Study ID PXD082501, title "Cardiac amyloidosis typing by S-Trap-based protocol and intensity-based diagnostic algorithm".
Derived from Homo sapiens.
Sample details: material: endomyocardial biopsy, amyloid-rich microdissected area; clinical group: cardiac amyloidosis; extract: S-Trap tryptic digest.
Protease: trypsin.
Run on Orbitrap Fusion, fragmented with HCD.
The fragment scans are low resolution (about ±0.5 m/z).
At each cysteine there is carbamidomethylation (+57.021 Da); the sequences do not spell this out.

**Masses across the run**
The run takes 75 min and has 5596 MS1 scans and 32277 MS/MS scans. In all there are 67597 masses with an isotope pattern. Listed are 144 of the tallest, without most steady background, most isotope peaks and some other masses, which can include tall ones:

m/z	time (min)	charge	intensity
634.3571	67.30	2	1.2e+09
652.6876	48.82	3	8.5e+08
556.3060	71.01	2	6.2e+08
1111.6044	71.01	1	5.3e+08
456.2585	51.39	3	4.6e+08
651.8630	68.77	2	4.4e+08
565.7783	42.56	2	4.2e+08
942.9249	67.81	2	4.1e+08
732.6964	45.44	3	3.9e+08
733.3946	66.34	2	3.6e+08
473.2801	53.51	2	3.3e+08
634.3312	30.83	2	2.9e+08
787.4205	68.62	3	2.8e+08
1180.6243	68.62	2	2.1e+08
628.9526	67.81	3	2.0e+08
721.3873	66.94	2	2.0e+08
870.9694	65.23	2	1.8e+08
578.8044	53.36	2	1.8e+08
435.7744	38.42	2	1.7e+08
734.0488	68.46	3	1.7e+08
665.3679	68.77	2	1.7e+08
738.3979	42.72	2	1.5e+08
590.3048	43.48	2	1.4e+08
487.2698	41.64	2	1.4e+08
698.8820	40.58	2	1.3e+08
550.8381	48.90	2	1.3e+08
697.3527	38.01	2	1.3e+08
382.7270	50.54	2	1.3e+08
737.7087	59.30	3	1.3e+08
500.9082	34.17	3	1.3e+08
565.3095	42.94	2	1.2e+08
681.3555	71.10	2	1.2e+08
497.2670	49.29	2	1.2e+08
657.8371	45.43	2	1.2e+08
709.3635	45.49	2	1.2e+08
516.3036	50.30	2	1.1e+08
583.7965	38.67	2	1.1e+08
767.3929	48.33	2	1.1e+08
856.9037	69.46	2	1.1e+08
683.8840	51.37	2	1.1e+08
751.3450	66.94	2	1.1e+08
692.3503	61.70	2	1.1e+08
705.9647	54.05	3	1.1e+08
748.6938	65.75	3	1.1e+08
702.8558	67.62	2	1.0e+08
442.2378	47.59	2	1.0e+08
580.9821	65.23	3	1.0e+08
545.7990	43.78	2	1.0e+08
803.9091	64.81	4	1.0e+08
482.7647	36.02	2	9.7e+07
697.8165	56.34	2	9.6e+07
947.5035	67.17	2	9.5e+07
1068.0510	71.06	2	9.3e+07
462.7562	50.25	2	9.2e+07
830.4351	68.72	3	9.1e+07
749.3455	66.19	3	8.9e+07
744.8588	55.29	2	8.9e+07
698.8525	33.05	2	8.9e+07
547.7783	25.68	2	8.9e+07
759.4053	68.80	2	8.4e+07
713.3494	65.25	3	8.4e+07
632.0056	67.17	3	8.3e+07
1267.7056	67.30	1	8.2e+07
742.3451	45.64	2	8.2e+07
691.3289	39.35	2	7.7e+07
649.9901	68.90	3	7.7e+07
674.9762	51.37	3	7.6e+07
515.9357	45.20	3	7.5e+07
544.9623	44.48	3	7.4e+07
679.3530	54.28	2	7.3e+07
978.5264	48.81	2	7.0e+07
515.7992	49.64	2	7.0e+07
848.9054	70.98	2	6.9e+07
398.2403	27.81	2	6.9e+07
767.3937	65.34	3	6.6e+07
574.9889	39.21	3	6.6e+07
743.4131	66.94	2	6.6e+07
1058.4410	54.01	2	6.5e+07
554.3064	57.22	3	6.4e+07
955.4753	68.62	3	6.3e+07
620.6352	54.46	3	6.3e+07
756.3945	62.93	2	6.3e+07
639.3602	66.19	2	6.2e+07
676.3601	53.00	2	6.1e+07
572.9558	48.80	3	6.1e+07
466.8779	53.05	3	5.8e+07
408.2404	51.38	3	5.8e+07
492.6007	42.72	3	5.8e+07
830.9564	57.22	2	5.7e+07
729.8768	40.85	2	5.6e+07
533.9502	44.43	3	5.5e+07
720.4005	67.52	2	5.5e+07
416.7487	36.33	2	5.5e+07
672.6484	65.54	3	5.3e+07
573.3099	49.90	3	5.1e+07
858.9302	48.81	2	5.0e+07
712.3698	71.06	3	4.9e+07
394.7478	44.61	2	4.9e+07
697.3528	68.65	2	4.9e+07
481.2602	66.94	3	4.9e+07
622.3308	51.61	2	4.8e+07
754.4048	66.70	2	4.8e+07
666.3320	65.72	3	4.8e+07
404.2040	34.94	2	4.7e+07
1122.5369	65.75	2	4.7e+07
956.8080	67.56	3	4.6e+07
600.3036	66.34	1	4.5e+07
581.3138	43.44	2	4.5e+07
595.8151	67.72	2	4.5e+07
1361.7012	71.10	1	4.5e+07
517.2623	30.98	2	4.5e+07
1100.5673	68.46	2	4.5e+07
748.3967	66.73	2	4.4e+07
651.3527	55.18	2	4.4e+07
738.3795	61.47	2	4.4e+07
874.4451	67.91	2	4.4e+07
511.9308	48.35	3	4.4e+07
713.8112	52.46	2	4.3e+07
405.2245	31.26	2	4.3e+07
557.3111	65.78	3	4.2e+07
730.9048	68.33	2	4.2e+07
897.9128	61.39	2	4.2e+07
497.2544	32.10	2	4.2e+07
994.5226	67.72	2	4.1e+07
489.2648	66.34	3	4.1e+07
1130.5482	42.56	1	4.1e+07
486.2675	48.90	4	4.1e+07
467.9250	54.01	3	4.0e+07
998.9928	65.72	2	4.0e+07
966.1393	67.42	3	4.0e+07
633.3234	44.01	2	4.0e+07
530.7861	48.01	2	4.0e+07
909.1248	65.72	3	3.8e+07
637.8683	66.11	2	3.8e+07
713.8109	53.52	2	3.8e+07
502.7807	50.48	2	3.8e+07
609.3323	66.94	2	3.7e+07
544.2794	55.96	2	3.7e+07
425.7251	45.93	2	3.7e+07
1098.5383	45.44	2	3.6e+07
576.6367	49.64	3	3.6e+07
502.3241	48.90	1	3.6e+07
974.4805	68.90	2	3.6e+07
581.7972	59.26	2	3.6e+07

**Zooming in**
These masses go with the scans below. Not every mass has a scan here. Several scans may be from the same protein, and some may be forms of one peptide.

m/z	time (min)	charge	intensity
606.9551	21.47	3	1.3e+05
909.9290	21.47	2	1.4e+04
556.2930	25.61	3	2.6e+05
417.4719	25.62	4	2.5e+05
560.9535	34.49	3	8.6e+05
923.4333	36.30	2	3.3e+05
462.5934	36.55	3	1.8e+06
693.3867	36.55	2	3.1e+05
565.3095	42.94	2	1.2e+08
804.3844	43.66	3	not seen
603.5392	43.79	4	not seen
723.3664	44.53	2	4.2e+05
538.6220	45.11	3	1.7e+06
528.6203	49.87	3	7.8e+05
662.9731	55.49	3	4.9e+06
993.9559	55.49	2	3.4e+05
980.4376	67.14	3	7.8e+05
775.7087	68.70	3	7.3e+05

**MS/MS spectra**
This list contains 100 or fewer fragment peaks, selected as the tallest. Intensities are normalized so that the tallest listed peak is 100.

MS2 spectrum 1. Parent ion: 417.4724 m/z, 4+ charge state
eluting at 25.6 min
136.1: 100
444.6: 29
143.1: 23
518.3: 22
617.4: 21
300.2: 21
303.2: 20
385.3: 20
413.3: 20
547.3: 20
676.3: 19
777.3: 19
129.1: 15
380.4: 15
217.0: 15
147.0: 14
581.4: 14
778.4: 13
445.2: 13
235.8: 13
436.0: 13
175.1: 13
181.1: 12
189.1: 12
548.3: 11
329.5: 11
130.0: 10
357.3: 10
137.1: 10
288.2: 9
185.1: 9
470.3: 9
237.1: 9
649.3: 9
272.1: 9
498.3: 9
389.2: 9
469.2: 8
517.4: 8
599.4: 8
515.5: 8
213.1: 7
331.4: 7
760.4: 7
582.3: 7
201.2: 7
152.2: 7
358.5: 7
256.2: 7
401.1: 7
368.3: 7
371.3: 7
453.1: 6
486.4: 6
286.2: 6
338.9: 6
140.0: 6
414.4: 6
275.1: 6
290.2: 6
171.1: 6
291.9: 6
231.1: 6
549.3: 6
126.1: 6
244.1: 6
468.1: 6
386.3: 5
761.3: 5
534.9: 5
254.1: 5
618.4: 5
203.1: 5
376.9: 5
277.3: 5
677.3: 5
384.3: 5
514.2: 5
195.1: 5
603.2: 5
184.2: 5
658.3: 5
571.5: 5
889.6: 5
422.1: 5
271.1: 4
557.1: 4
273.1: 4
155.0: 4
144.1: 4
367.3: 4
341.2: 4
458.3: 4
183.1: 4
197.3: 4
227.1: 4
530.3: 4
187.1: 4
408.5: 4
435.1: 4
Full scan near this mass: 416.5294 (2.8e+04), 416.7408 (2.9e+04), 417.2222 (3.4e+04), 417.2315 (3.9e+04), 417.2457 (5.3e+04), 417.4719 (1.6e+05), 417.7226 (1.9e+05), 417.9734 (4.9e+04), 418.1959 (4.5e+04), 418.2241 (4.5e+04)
Candidate: IK[+14.0157]ELTYQTEEDRK (highly likely, 85%)
Identified fragments: 147.0: y1; 303.2: y2; 547.3: y4; 676.3: y5; 389.2: y6++; 256.2: b2; 385.3: b3; 498.3: b4; 599.4: b5; 300.2: b5++; 530.3: y4-NH3; 658.3: y5-H2O; 581.4: b5-H2O; 470.3: a4; 129.1: y1-H2O or b2++; 777.3: y6 or y12++; 136.1: Y immonium; 386.3: b3 isotope; 677.3: y5 isotope

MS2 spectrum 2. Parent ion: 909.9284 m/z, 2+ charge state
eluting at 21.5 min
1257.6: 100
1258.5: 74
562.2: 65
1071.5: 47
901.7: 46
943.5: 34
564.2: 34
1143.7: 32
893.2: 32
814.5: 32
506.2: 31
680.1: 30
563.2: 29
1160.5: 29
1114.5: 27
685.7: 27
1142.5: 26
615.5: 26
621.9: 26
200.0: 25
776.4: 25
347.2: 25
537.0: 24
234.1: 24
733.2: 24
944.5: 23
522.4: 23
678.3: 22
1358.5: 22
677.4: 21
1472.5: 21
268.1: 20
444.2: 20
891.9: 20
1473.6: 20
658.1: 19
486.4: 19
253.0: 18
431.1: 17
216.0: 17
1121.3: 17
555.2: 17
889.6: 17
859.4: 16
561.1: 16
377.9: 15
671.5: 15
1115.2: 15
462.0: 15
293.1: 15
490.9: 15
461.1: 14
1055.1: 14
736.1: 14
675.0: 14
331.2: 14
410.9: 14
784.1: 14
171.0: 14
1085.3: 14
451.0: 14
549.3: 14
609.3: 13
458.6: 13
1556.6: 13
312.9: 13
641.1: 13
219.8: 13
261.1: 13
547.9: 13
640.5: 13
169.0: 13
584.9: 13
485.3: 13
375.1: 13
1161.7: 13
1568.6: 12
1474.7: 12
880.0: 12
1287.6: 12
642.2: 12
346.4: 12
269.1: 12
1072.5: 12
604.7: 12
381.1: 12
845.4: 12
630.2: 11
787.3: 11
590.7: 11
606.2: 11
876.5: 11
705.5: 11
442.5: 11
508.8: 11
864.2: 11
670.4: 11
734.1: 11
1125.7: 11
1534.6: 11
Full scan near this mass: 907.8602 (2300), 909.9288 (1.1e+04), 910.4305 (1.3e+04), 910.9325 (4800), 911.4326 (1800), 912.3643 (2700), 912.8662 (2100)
Candidate: RQAEEAEEQAN[+0.9840]TNLSK (highly likely, 95%)
Identified fragments: 234.1: y2; 347.2: y3; 562.2: y5; 677.4: y6; 876.5: y8; 1534.6: y14; 485.3: b4; 814.5: b7; 943.5: b8; 1071.5: b9; 1142.5: b10; 1257.6: b11; 1358.5: b12; 680.1: b12++; 444.2: y4-NH3; 268.1: b2-NH3; 901.7: prec-NH3++; 563.2: y5 isotope; 944.5: b8 isotope; 1072.5: b9 isotope; 1258.5: b11 isotope

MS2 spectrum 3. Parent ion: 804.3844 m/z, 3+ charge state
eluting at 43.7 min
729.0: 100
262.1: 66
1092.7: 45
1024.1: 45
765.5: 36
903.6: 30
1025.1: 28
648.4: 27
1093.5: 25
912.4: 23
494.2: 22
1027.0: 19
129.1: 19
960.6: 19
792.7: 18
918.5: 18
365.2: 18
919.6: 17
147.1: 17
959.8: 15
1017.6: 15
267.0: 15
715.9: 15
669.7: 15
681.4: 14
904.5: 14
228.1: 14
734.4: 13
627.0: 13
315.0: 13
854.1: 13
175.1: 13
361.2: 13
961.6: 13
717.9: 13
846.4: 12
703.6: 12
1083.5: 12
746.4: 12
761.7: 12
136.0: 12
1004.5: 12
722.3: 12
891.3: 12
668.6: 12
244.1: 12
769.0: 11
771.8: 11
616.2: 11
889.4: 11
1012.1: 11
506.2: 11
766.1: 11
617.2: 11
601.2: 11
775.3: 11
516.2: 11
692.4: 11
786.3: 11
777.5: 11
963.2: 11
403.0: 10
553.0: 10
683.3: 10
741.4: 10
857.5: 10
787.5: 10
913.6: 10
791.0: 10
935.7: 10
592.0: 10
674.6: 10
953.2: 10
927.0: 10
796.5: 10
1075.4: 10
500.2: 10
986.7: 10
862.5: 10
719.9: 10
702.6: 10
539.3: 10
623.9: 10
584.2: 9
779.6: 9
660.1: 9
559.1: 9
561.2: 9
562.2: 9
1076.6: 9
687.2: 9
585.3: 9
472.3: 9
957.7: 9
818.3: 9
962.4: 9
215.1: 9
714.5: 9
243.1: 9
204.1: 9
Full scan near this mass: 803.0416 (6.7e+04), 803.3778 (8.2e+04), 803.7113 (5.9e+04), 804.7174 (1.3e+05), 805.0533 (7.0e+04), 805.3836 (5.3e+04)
Candidate: VQHELDEAEERADIAESQVN[+0.9840]K (almost certain, 98%)
Identified fragments: 147.1: y1; 262.1: y2; 361.2: y3; 889.4: y8; 1004.5: y9; 616.2: y11++; 959.8: y17++; 1024.1: y18++; 1092.7: y19++; 729.0: y19+++; 228.1: b2; 365.2: b3; 494.2: b4; 722.3: b6; 854.1: b15++; 918.5: b16++; 765.5: y20-H2O+++; 1075.4: y10 or b19++

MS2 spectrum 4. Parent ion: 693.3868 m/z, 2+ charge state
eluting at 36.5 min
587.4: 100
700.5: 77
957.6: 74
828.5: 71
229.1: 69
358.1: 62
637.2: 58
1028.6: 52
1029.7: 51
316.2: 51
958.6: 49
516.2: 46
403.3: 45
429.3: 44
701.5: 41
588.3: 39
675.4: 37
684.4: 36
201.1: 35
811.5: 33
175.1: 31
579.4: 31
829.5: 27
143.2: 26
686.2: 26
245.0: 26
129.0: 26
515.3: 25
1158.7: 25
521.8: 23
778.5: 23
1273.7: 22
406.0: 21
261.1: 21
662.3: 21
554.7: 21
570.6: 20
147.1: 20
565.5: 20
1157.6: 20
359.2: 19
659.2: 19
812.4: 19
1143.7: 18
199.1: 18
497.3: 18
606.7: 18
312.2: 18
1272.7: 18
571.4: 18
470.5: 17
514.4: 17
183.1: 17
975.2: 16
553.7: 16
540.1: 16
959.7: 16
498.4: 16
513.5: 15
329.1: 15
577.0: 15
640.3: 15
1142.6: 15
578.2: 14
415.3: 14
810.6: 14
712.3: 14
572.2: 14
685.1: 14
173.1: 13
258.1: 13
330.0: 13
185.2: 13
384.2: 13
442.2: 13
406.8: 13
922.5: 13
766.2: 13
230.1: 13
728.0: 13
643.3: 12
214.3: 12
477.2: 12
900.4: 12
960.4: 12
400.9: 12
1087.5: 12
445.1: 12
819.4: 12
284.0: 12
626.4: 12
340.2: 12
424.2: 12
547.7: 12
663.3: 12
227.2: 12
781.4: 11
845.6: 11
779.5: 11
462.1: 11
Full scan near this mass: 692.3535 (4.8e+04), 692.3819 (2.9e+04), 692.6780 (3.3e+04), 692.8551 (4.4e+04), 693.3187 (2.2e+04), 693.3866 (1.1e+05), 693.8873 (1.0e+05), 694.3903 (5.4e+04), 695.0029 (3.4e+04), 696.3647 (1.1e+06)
Candidate: LDEAEQLALK[+14.0157]GGK (about even, 45%); LDEAEQIALK[+14.0157]GGK (about even, 45%)
Mass alone cannot separate the I and L versions.
Identified fragments, taking the likeliest candidate: 147.1: y1; 261.1: y3; 403.3: y4; 516.2: y5; 587.4: y6; 700.5: y7; 828.5: y8; 957.6: y9; 1028.6: y10; 1157.6: y11; 579.4: y11++; 1272.7: y12; 637.2: y12++; 229.1: b2; 358.1: b3; 429.3: b4; 686.2: b6; 340.2: b3-H2O; 781.4: b7-H2O; 201.1: a2; 684.4: prec-H2O++; 359.2: b3 isotope; 588.3: y6 isotope; 701.5: y7 isotope; 829.5: y8 isotope; 958.6: y9 isotope

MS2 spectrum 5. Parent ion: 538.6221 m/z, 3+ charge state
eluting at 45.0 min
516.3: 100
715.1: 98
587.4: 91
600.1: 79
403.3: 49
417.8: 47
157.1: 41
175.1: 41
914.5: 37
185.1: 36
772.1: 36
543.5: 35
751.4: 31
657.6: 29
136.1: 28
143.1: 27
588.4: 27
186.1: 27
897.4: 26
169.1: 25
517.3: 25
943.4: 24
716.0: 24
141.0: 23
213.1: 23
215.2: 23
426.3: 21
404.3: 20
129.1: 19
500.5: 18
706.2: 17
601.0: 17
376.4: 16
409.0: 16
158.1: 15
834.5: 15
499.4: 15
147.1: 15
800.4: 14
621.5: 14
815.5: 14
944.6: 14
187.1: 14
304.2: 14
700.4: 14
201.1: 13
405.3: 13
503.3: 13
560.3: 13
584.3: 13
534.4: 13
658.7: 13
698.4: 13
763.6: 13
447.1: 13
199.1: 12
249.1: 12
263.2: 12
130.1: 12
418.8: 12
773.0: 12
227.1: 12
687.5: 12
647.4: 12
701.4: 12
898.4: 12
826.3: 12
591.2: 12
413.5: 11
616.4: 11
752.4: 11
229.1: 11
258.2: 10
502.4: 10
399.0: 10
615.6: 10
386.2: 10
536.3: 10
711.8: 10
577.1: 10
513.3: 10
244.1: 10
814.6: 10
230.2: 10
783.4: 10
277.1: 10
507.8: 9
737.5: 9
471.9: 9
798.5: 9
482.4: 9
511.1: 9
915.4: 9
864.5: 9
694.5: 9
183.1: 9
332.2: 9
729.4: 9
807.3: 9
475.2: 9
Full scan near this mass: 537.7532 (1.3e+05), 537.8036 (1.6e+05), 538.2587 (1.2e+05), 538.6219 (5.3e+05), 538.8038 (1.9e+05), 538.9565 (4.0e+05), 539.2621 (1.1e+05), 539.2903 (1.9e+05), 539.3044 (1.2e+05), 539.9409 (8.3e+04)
Candidate: ANDDLK[+14.0157]ENIAIVER (more likely than not, 80%); ANDD[+14.0157]LKENIAIVER (less likely, 5%)
The fragments leave the site open.
Identified fragments, taking the likeliest candidate: 175.1: y1; 304.2: y2; 403.3: y3; 516.3: y4; 587.4: y5; 700.4: y6; 814.6: y7; 943.4: y8; 543.5: y9++; 600.1: y10++; 657.6: y11++; 715.1: y12++; 772.1: y13++; 800.4: b7; 914.5: b8; 157.1: y1-H2O; 386.2: y3-NH3; 169.1: b2-NH3; 517.3: y4 isotope; 588.4: y5 isotope; 915.4: b8 isotope; 944.6: y8 isotope

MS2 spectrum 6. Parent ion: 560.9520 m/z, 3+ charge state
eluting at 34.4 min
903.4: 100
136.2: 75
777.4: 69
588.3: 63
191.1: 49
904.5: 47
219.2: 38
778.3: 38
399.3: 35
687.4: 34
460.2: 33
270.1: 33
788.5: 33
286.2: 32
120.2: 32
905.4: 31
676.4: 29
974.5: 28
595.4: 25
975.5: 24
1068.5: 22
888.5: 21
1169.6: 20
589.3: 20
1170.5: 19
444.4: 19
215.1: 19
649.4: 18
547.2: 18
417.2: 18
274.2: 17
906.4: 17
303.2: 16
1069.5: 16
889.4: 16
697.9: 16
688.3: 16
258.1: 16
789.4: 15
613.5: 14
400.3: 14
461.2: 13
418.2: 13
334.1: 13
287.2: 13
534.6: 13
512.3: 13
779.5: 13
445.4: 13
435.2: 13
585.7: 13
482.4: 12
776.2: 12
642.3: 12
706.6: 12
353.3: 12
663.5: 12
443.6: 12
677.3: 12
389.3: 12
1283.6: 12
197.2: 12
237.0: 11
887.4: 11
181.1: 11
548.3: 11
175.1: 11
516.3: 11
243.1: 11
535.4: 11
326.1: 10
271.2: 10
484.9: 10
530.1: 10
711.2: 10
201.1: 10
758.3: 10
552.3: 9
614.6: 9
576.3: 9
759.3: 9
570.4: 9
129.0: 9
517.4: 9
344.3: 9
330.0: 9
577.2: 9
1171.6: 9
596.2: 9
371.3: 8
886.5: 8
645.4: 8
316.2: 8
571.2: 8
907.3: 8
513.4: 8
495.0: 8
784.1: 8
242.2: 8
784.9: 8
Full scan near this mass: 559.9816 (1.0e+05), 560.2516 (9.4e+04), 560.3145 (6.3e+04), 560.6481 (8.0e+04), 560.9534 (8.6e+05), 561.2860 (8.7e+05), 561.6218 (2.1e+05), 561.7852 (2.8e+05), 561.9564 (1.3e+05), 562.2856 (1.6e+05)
Against scan 1, this peptide measures about 13.97 Da heavier. Recurring here: that scan's y2, y4, y5 and y6++. Moved by the same mass: scan 1's b2 to 270.1, b3 to 399.3, b4 to 512.3.
Candidate: [+27.9949]-IKELTYQTEEDRK (more likely than not, 80%)
Identified fragments: 303.2: y2; 418.2: y3; 547.2: y4; 274.2: y4++; 676.4: y5; 777.4: y6; 389.3: y6++; 1068.5: y8; 1169.6: y9; 706.6: y11++; 270.1: b2; 399.3: b3; 512.3: b4; 888.5: y7-NH3; 595.4: b5-H2O; 886.5: b7-H2O; 495.0: b8-NH3++; 242.2: a2; 371.3: a3; 136.2: Y immonium; 596.2: b5-H2O isotope; 677.3: y5 isotope; 778.3: y6 isotope; 1069.5: y8 isotope; 1170.5: y9 isotope

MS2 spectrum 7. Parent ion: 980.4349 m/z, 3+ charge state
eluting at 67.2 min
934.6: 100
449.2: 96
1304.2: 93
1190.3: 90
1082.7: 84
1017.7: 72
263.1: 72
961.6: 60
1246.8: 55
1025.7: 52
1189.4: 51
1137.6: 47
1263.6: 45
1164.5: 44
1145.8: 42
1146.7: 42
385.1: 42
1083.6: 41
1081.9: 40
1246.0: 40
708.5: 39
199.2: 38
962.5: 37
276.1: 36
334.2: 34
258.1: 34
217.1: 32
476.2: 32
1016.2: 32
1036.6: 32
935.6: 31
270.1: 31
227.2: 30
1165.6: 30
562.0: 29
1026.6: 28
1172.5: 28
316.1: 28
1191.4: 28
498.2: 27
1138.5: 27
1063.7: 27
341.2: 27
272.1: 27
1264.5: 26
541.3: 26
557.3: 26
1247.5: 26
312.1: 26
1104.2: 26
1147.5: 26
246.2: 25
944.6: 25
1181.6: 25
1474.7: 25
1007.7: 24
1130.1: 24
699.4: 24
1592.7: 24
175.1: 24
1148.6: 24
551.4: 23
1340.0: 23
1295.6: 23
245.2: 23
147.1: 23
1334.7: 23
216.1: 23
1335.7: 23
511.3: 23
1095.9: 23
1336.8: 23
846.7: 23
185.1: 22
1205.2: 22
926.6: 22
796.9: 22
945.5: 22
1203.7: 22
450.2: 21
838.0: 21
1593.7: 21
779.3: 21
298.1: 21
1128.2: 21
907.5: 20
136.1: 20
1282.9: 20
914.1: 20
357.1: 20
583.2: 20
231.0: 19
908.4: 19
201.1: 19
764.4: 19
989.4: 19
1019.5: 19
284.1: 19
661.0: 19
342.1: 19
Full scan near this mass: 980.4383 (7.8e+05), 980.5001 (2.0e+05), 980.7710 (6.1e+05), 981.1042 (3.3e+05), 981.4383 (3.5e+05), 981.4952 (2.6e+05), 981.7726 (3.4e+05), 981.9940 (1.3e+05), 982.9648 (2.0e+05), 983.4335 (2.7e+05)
Candidate: M[+15.9949]DADLSQLQTEVEEAVQECRN[+0.9840]AEEK (almost certain, 98%)
Identified fragments: 147.1: y1; 276.1: y2; 476.2: y4; 907.5: y7; 1036.6: y8; 1164.5: y9; 1263.6: y10; 1334.7: y11; 1592.7: y13; 796.9: y13++; 846.7: y14++; 961.6: y16++; 1025.7: y17++; 1081.9: y18++; 1145.8: y19++; 1189.4: y20++; 1246.0: y21++; 263.1: b2; 334.2: b3; 449.2: b4; 1019.5: y8-NH3; 316.1: b3-H2O; 450.2: b4 isotope; 1165.6: y9 isotope; 1264.5: y10 isotope; 1335.7: y11 isotope; 1593.7: y13 isotope

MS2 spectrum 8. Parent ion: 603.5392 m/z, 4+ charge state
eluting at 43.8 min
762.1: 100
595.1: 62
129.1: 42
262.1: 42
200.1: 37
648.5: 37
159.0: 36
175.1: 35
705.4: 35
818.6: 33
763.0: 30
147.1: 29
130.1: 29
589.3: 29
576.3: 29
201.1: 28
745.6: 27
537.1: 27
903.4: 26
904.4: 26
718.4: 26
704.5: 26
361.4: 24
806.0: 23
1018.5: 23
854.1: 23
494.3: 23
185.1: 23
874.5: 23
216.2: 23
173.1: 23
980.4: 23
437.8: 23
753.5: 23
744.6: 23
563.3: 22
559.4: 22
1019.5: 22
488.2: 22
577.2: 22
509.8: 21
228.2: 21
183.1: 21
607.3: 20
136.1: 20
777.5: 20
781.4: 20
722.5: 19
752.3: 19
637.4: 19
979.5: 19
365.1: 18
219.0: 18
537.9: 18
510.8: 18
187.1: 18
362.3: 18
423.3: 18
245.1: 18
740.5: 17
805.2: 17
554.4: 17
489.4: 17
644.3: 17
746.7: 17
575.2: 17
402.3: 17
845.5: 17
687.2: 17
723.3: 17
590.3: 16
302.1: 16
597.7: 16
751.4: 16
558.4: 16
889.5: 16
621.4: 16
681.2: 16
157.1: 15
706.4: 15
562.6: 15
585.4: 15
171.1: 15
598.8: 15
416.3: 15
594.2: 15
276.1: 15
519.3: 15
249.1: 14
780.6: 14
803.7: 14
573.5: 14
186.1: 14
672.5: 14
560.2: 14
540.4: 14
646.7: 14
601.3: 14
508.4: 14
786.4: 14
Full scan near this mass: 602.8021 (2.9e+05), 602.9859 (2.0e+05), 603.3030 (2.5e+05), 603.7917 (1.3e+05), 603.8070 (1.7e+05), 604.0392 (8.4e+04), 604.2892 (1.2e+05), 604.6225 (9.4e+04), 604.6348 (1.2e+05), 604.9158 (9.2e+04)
Same neutral mass as scan 3, in a different charge state and at about the same time. Recurring here: that scan's b3, b4, b15++, y1, y2 and y8.
Candidate: VQHELDEAEERADIAESQVN[+0.9840]K (almost certain, 99%)
Identified fragments: 147.1: y1; 262.1: y2; 576.3: y5; 705.4: y6; 889.5: y8; 745.6: y13++; 365.1: b3; 183.1: b3++; 494.3: b4; 607.3: b5; 704.5: b12++; 762.1: b13++; 818.6: b14++; 854.1: b15++; 129.1: y1-H2O; 589.3: b5-H2O; 200.1: a2; 245.1: y2-NH3 or y4++; 706.4: y6 isotope

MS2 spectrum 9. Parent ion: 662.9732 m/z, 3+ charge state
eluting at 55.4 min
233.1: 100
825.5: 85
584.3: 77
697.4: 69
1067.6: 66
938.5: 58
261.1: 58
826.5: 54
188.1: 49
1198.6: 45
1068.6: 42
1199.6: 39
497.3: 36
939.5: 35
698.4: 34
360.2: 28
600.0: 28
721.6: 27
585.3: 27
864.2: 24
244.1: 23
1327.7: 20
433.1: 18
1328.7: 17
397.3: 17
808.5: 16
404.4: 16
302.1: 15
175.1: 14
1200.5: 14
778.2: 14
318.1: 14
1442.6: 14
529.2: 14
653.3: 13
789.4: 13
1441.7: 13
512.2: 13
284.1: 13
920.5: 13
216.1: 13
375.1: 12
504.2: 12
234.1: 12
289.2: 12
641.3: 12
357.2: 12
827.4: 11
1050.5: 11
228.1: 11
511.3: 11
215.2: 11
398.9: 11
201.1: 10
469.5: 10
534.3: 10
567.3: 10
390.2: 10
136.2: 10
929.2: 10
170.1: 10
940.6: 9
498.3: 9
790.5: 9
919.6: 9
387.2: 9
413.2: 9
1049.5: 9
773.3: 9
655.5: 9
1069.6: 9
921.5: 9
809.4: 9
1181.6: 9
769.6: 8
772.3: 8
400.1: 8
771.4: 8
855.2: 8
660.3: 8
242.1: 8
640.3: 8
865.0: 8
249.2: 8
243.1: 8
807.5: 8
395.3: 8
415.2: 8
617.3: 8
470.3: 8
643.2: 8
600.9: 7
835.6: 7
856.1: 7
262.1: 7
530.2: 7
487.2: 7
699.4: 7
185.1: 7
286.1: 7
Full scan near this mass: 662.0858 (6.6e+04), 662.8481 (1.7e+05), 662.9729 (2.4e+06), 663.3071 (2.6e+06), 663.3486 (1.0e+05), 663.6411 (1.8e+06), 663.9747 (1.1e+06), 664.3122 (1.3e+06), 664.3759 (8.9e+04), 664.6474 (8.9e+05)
Candidate: MEGDLNEMEIQLSHANR (almost certain, 99%)
Identified fragments: 175.1: y1; 289.2: y2; 360.2: y3; 497.3: y4; 249.2: y4++; 584.3: y5; 697.4: y6; 825.5: y7; 938.5: y8; 1067.6: y9; 534.3: y9++; 1198.6: y10; 600.0: y10++; 1327.7: y11; 1441.7: y12; 721.6: y12++; 778.2: y13++; 835.6: y14++; 864.2: y15++; 261.1: b2; 318.1: b3; 433.1: b4; 660.3: b6; 789.4: b7; 395.3: b7++; 1049.5: b9; 807.5: y7-H2O; 808.5: y7-NH3; 1050.5: y9-NH3; 1181.6: y10-NH3; 655.5: y11-H2O++; 919.6: y16-H2O++; 415.2: b4-H2O; 643.2: b6-NH3; 771.4: b7-H2O; 772.3: b7-NH3; 233.1: a2; 498.3: y4 isotope; 585.3: y5 isotope; 698.4: y6 isotope; 809.4: y7-NH3 isotope; 826.5: y7 isotope; 939.5: y8 isotope; 1068.6: y9 isotope; 1199.6: y10 isotope; 1328.7: y11 isotope; 1442.6: y12 isotope

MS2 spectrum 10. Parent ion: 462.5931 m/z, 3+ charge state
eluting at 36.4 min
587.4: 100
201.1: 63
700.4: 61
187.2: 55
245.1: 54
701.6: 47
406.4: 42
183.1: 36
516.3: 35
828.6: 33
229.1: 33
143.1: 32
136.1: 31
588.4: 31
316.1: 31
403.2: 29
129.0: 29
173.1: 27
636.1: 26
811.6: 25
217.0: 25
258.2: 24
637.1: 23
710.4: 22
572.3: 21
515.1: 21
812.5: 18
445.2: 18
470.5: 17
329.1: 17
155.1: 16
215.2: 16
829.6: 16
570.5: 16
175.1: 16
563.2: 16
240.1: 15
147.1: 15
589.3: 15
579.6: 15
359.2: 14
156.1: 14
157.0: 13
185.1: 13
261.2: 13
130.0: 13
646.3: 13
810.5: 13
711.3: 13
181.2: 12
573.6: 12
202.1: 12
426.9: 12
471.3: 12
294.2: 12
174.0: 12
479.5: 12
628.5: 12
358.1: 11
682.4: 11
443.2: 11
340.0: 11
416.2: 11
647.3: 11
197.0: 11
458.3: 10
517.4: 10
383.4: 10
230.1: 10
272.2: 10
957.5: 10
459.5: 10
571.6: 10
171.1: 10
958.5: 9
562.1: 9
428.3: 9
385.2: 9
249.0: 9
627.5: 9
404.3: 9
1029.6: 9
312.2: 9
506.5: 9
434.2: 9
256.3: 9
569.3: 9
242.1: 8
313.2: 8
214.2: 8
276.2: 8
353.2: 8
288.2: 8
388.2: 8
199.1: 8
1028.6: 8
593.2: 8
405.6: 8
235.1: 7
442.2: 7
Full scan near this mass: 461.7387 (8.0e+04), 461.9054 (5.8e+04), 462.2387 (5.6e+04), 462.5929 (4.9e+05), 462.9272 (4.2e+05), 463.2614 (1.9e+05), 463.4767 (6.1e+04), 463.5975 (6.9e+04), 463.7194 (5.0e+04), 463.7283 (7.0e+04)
Candidate: LDEAEQLALK[+14.0157]GGK (about even, 45%); LDEAEQIALK[+14.0157]GGK (about even, 45%)
Mass alone cannot separate the I and L versions.
Identified fragments, taking the likeliest candidate: 147.1: y1; 261.2: y3; 403.2: y4; 516.3: y5; 587.4: y6; 294.2: y6++; 700.4: y7; 828.6: y8; 957.5: y9; 479.5: y9++; 1028.6: y10; 515.1: y10++; 579.6: y11++; 229.1: b2; 358.1: b3; 129.0: y1-H2O; 405.6: y8-H2O++; 201.1: a2; 404.3: y4 isotope; 517.4: y5 isotope; 588.4: y6 isotope; 829.6: y8 isotope

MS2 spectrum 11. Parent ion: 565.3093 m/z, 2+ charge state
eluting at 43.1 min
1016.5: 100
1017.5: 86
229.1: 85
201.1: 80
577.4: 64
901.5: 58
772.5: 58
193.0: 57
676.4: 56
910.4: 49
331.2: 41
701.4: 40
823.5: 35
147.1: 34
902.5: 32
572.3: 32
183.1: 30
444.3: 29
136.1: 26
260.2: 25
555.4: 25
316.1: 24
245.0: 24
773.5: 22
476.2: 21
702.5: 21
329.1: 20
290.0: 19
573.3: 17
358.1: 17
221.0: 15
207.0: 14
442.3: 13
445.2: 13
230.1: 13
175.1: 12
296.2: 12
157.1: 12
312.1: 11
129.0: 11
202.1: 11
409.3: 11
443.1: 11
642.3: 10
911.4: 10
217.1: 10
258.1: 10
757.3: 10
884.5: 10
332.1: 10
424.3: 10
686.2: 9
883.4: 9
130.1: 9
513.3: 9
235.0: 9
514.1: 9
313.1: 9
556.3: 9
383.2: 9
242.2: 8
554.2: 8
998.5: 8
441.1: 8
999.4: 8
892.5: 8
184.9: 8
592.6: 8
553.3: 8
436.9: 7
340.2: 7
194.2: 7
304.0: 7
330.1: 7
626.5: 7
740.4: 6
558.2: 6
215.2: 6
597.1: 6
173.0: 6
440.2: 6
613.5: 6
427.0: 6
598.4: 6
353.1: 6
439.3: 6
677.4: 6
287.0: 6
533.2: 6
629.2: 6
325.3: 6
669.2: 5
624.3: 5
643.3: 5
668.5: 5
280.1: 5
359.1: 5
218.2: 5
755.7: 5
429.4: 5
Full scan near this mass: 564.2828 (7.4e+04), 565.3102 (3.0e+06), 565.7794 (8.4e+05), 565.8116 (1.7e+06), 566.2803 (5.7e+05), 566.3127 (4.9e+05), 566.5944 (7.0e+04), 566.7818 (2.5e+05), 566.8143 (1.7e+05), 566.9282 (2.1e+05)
Candidate: LDEAEQLALK (about even, 50%); LDEAEQIALK (about even, 50%)
Mass alone cannot separate the I and L versions.
Identified fragments, taking the likeliest candidate: 147.1: y1; 260.2: y2; 331.2: y3; 444.3: y4; 572.3: y5; 701.4: y6; 772.5: y7; 901.5: y8; 1016.5: y9; 229.1: b2; 358.1: b3; 558.2: b5; 686.2: b6; 129.0: y1-H2O; 242.2: y2-H2O; 884.5: y8-NH3; 998.5: y9-H2O; 340.2: b3-H2O; 669.2: b6-NH3; 201.1: a2; 359.1: b3 isotope; 702.5: y6 isotope; 773.5: y7 isotope; 902.5: y8 isotope

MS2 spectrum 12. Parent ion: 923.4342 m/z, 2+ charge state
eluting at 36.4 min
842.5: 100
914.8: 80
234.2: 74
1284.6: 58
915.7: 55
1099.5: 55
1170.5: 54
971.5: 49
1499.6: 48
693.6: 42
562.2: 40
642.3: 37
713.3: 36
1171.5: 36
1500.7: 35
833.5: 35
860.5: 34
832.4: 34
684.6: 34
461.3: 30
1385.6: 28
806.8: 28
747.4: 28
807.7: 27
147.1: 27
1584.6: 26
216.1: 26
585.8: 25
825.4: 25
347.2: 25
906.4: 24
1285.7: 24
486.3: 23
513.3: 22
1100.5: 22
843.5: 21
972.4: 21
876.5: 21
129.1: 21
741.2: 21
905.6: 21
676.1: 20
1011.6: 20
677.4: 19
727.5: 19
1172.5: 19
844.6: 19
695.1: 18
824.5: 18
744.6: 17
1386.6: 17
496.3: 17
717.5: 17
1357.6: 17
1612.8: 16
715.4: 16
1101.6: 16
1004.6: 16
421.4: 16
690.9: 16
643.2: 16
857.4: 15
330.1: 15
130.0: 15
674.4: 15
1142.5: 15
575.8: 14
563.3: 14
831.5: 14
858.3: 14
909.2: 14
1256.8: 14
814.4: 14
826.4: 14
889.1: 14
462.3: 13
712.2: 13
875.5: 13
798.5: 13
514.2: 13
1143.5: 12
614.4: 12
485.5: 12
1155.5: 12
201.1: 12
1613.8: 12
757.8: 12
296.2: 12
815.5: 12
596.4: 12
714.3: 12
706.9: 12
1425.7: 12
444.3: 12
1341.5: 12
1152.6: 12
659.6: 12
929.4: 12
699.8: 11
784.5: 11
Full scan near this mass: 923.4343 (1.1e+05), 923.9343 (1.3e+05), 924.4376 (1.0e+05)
Compared with scan 2, this peptide measures about 27.01 Da heavier. The peaks in common include scan 2's y2, y3 and y5. Shifted by that mass, divided by the ion's charge: that scan's b11 to 1284.6, b12 to 1385.6, b12++ to 693.6.
Candidate: [+27.9949]-RQAEEAEEQANTNLSK (highly likely, 85%)
Identified fragments: 147.1: y1; 234.2: y2; 347.2: y3; 461.3: y4; 562.2: y5; 747.4: y7; 875.5: y8; 1004.6: y9; 831.5: y15++; 513.3: b4; 642.3: b5; 713.3: b6; 842.5: b7; 971.5: b8; 1099.5: b9; 1170.5: b10; 1284.6: b11; 1385.6: b12; 693.6: b12++; 1499.6: b13; 1612.8: b14; 129.1: y1-H2O; 296.2: b2-NH3; 496.3: b4-NH3; 824.5: b7-H2O; 825.4: b7-NH3; 1152.6: b10-H2O; 614.4: a5; 814.4: a7; 1142.5: a10; 914.8: prec-H2O++; 563.3: y5 isotope; 643.2: b5 isotope; 714.3: b6 isotope; 826.4: b7-NH3 isotope; 843.5: b7 isotope; 972.4: b8 isotope; 1100.5: b9 isotope; 1171.5: b10 isotope; 1285.7: b11 isotope; 1386.6: b12 isotope; 1500.7: b13 isotope; 1613.8: b14 isotope

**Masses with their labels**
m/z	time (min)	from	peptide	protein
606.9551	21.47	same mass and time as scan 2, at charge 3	RQAEEAEEQAN[+0.9840]TNLSK	MYH7 (or a close relative)
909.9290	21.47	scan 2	RQAEEAEEQAN[+0.9840]TNLSK	MYH7 (or a close relative)
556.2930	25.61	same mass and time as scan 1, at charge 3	IK[+14.0157]ELTYQTEEDRK	MYH7
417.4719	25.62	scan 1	IK[+14.0157]ELTYQTEEDRK	MYH7
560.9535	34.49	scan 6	[+27.9949]-IKELTYQTEEDRK (uncertain)	MYH7, if the peptide is right
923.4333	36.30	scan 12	[+27.9949]-RQAEEAEEQANTNLSK	MYH7 (or a close relative)
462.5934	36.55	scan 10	LDEAEQLALK[+14.0157]GGK (I or L uncertain)	MYH7 (or a close relative)
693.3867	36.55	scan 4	LDEAEQLALK[+14.0157]GGK (I or L uncertain)	MYH7 (or a close relative)
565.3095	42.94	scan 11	LDEAEQLALK (I or L uncertain)	MYH7 (or a close relative)
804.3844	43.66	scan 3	VQHELDEAEERADIAESQVN[+0.9840]K	MYH7 (or a close relative)
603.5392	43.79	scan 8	VQHELDEAEERADIAESQVN[+0.9840]K	MYH7 (or a close relative)
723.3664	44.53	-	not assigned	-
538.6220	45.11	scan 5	ANDDLK[+14.0157]ENIAIVER (site uncertain)	MYH7 (or a close relative)
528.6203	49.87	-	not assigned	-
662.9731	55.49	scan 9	MEGDLNEMEIQLSHANR	MYH7 (or a close relative)
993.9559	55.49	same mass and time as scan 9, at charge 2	MEGDLNEMEIQLSHANR	MYH7 (or a close relative)
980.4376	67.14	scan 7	M[+15.9949]DADLSQLQTEVEEAVQECRN[+0.9840]AEEK	MYH7
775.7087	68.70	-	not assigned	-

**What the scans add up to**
- Scans 1, 2, 3, 4, 5, 7, 8, 9, 10, 11 and 12: 8 peptides of Myosin-7 (MYH7, P12883). These scans cover residues 1618-1634, 1663-1676, 1730-1754, 1797-1809, 1847-1859, 1880-1895 and 1899-1919 of its 1935 residues. 6 of the peptides could also come from a close relative. Scan 6 may belong here too.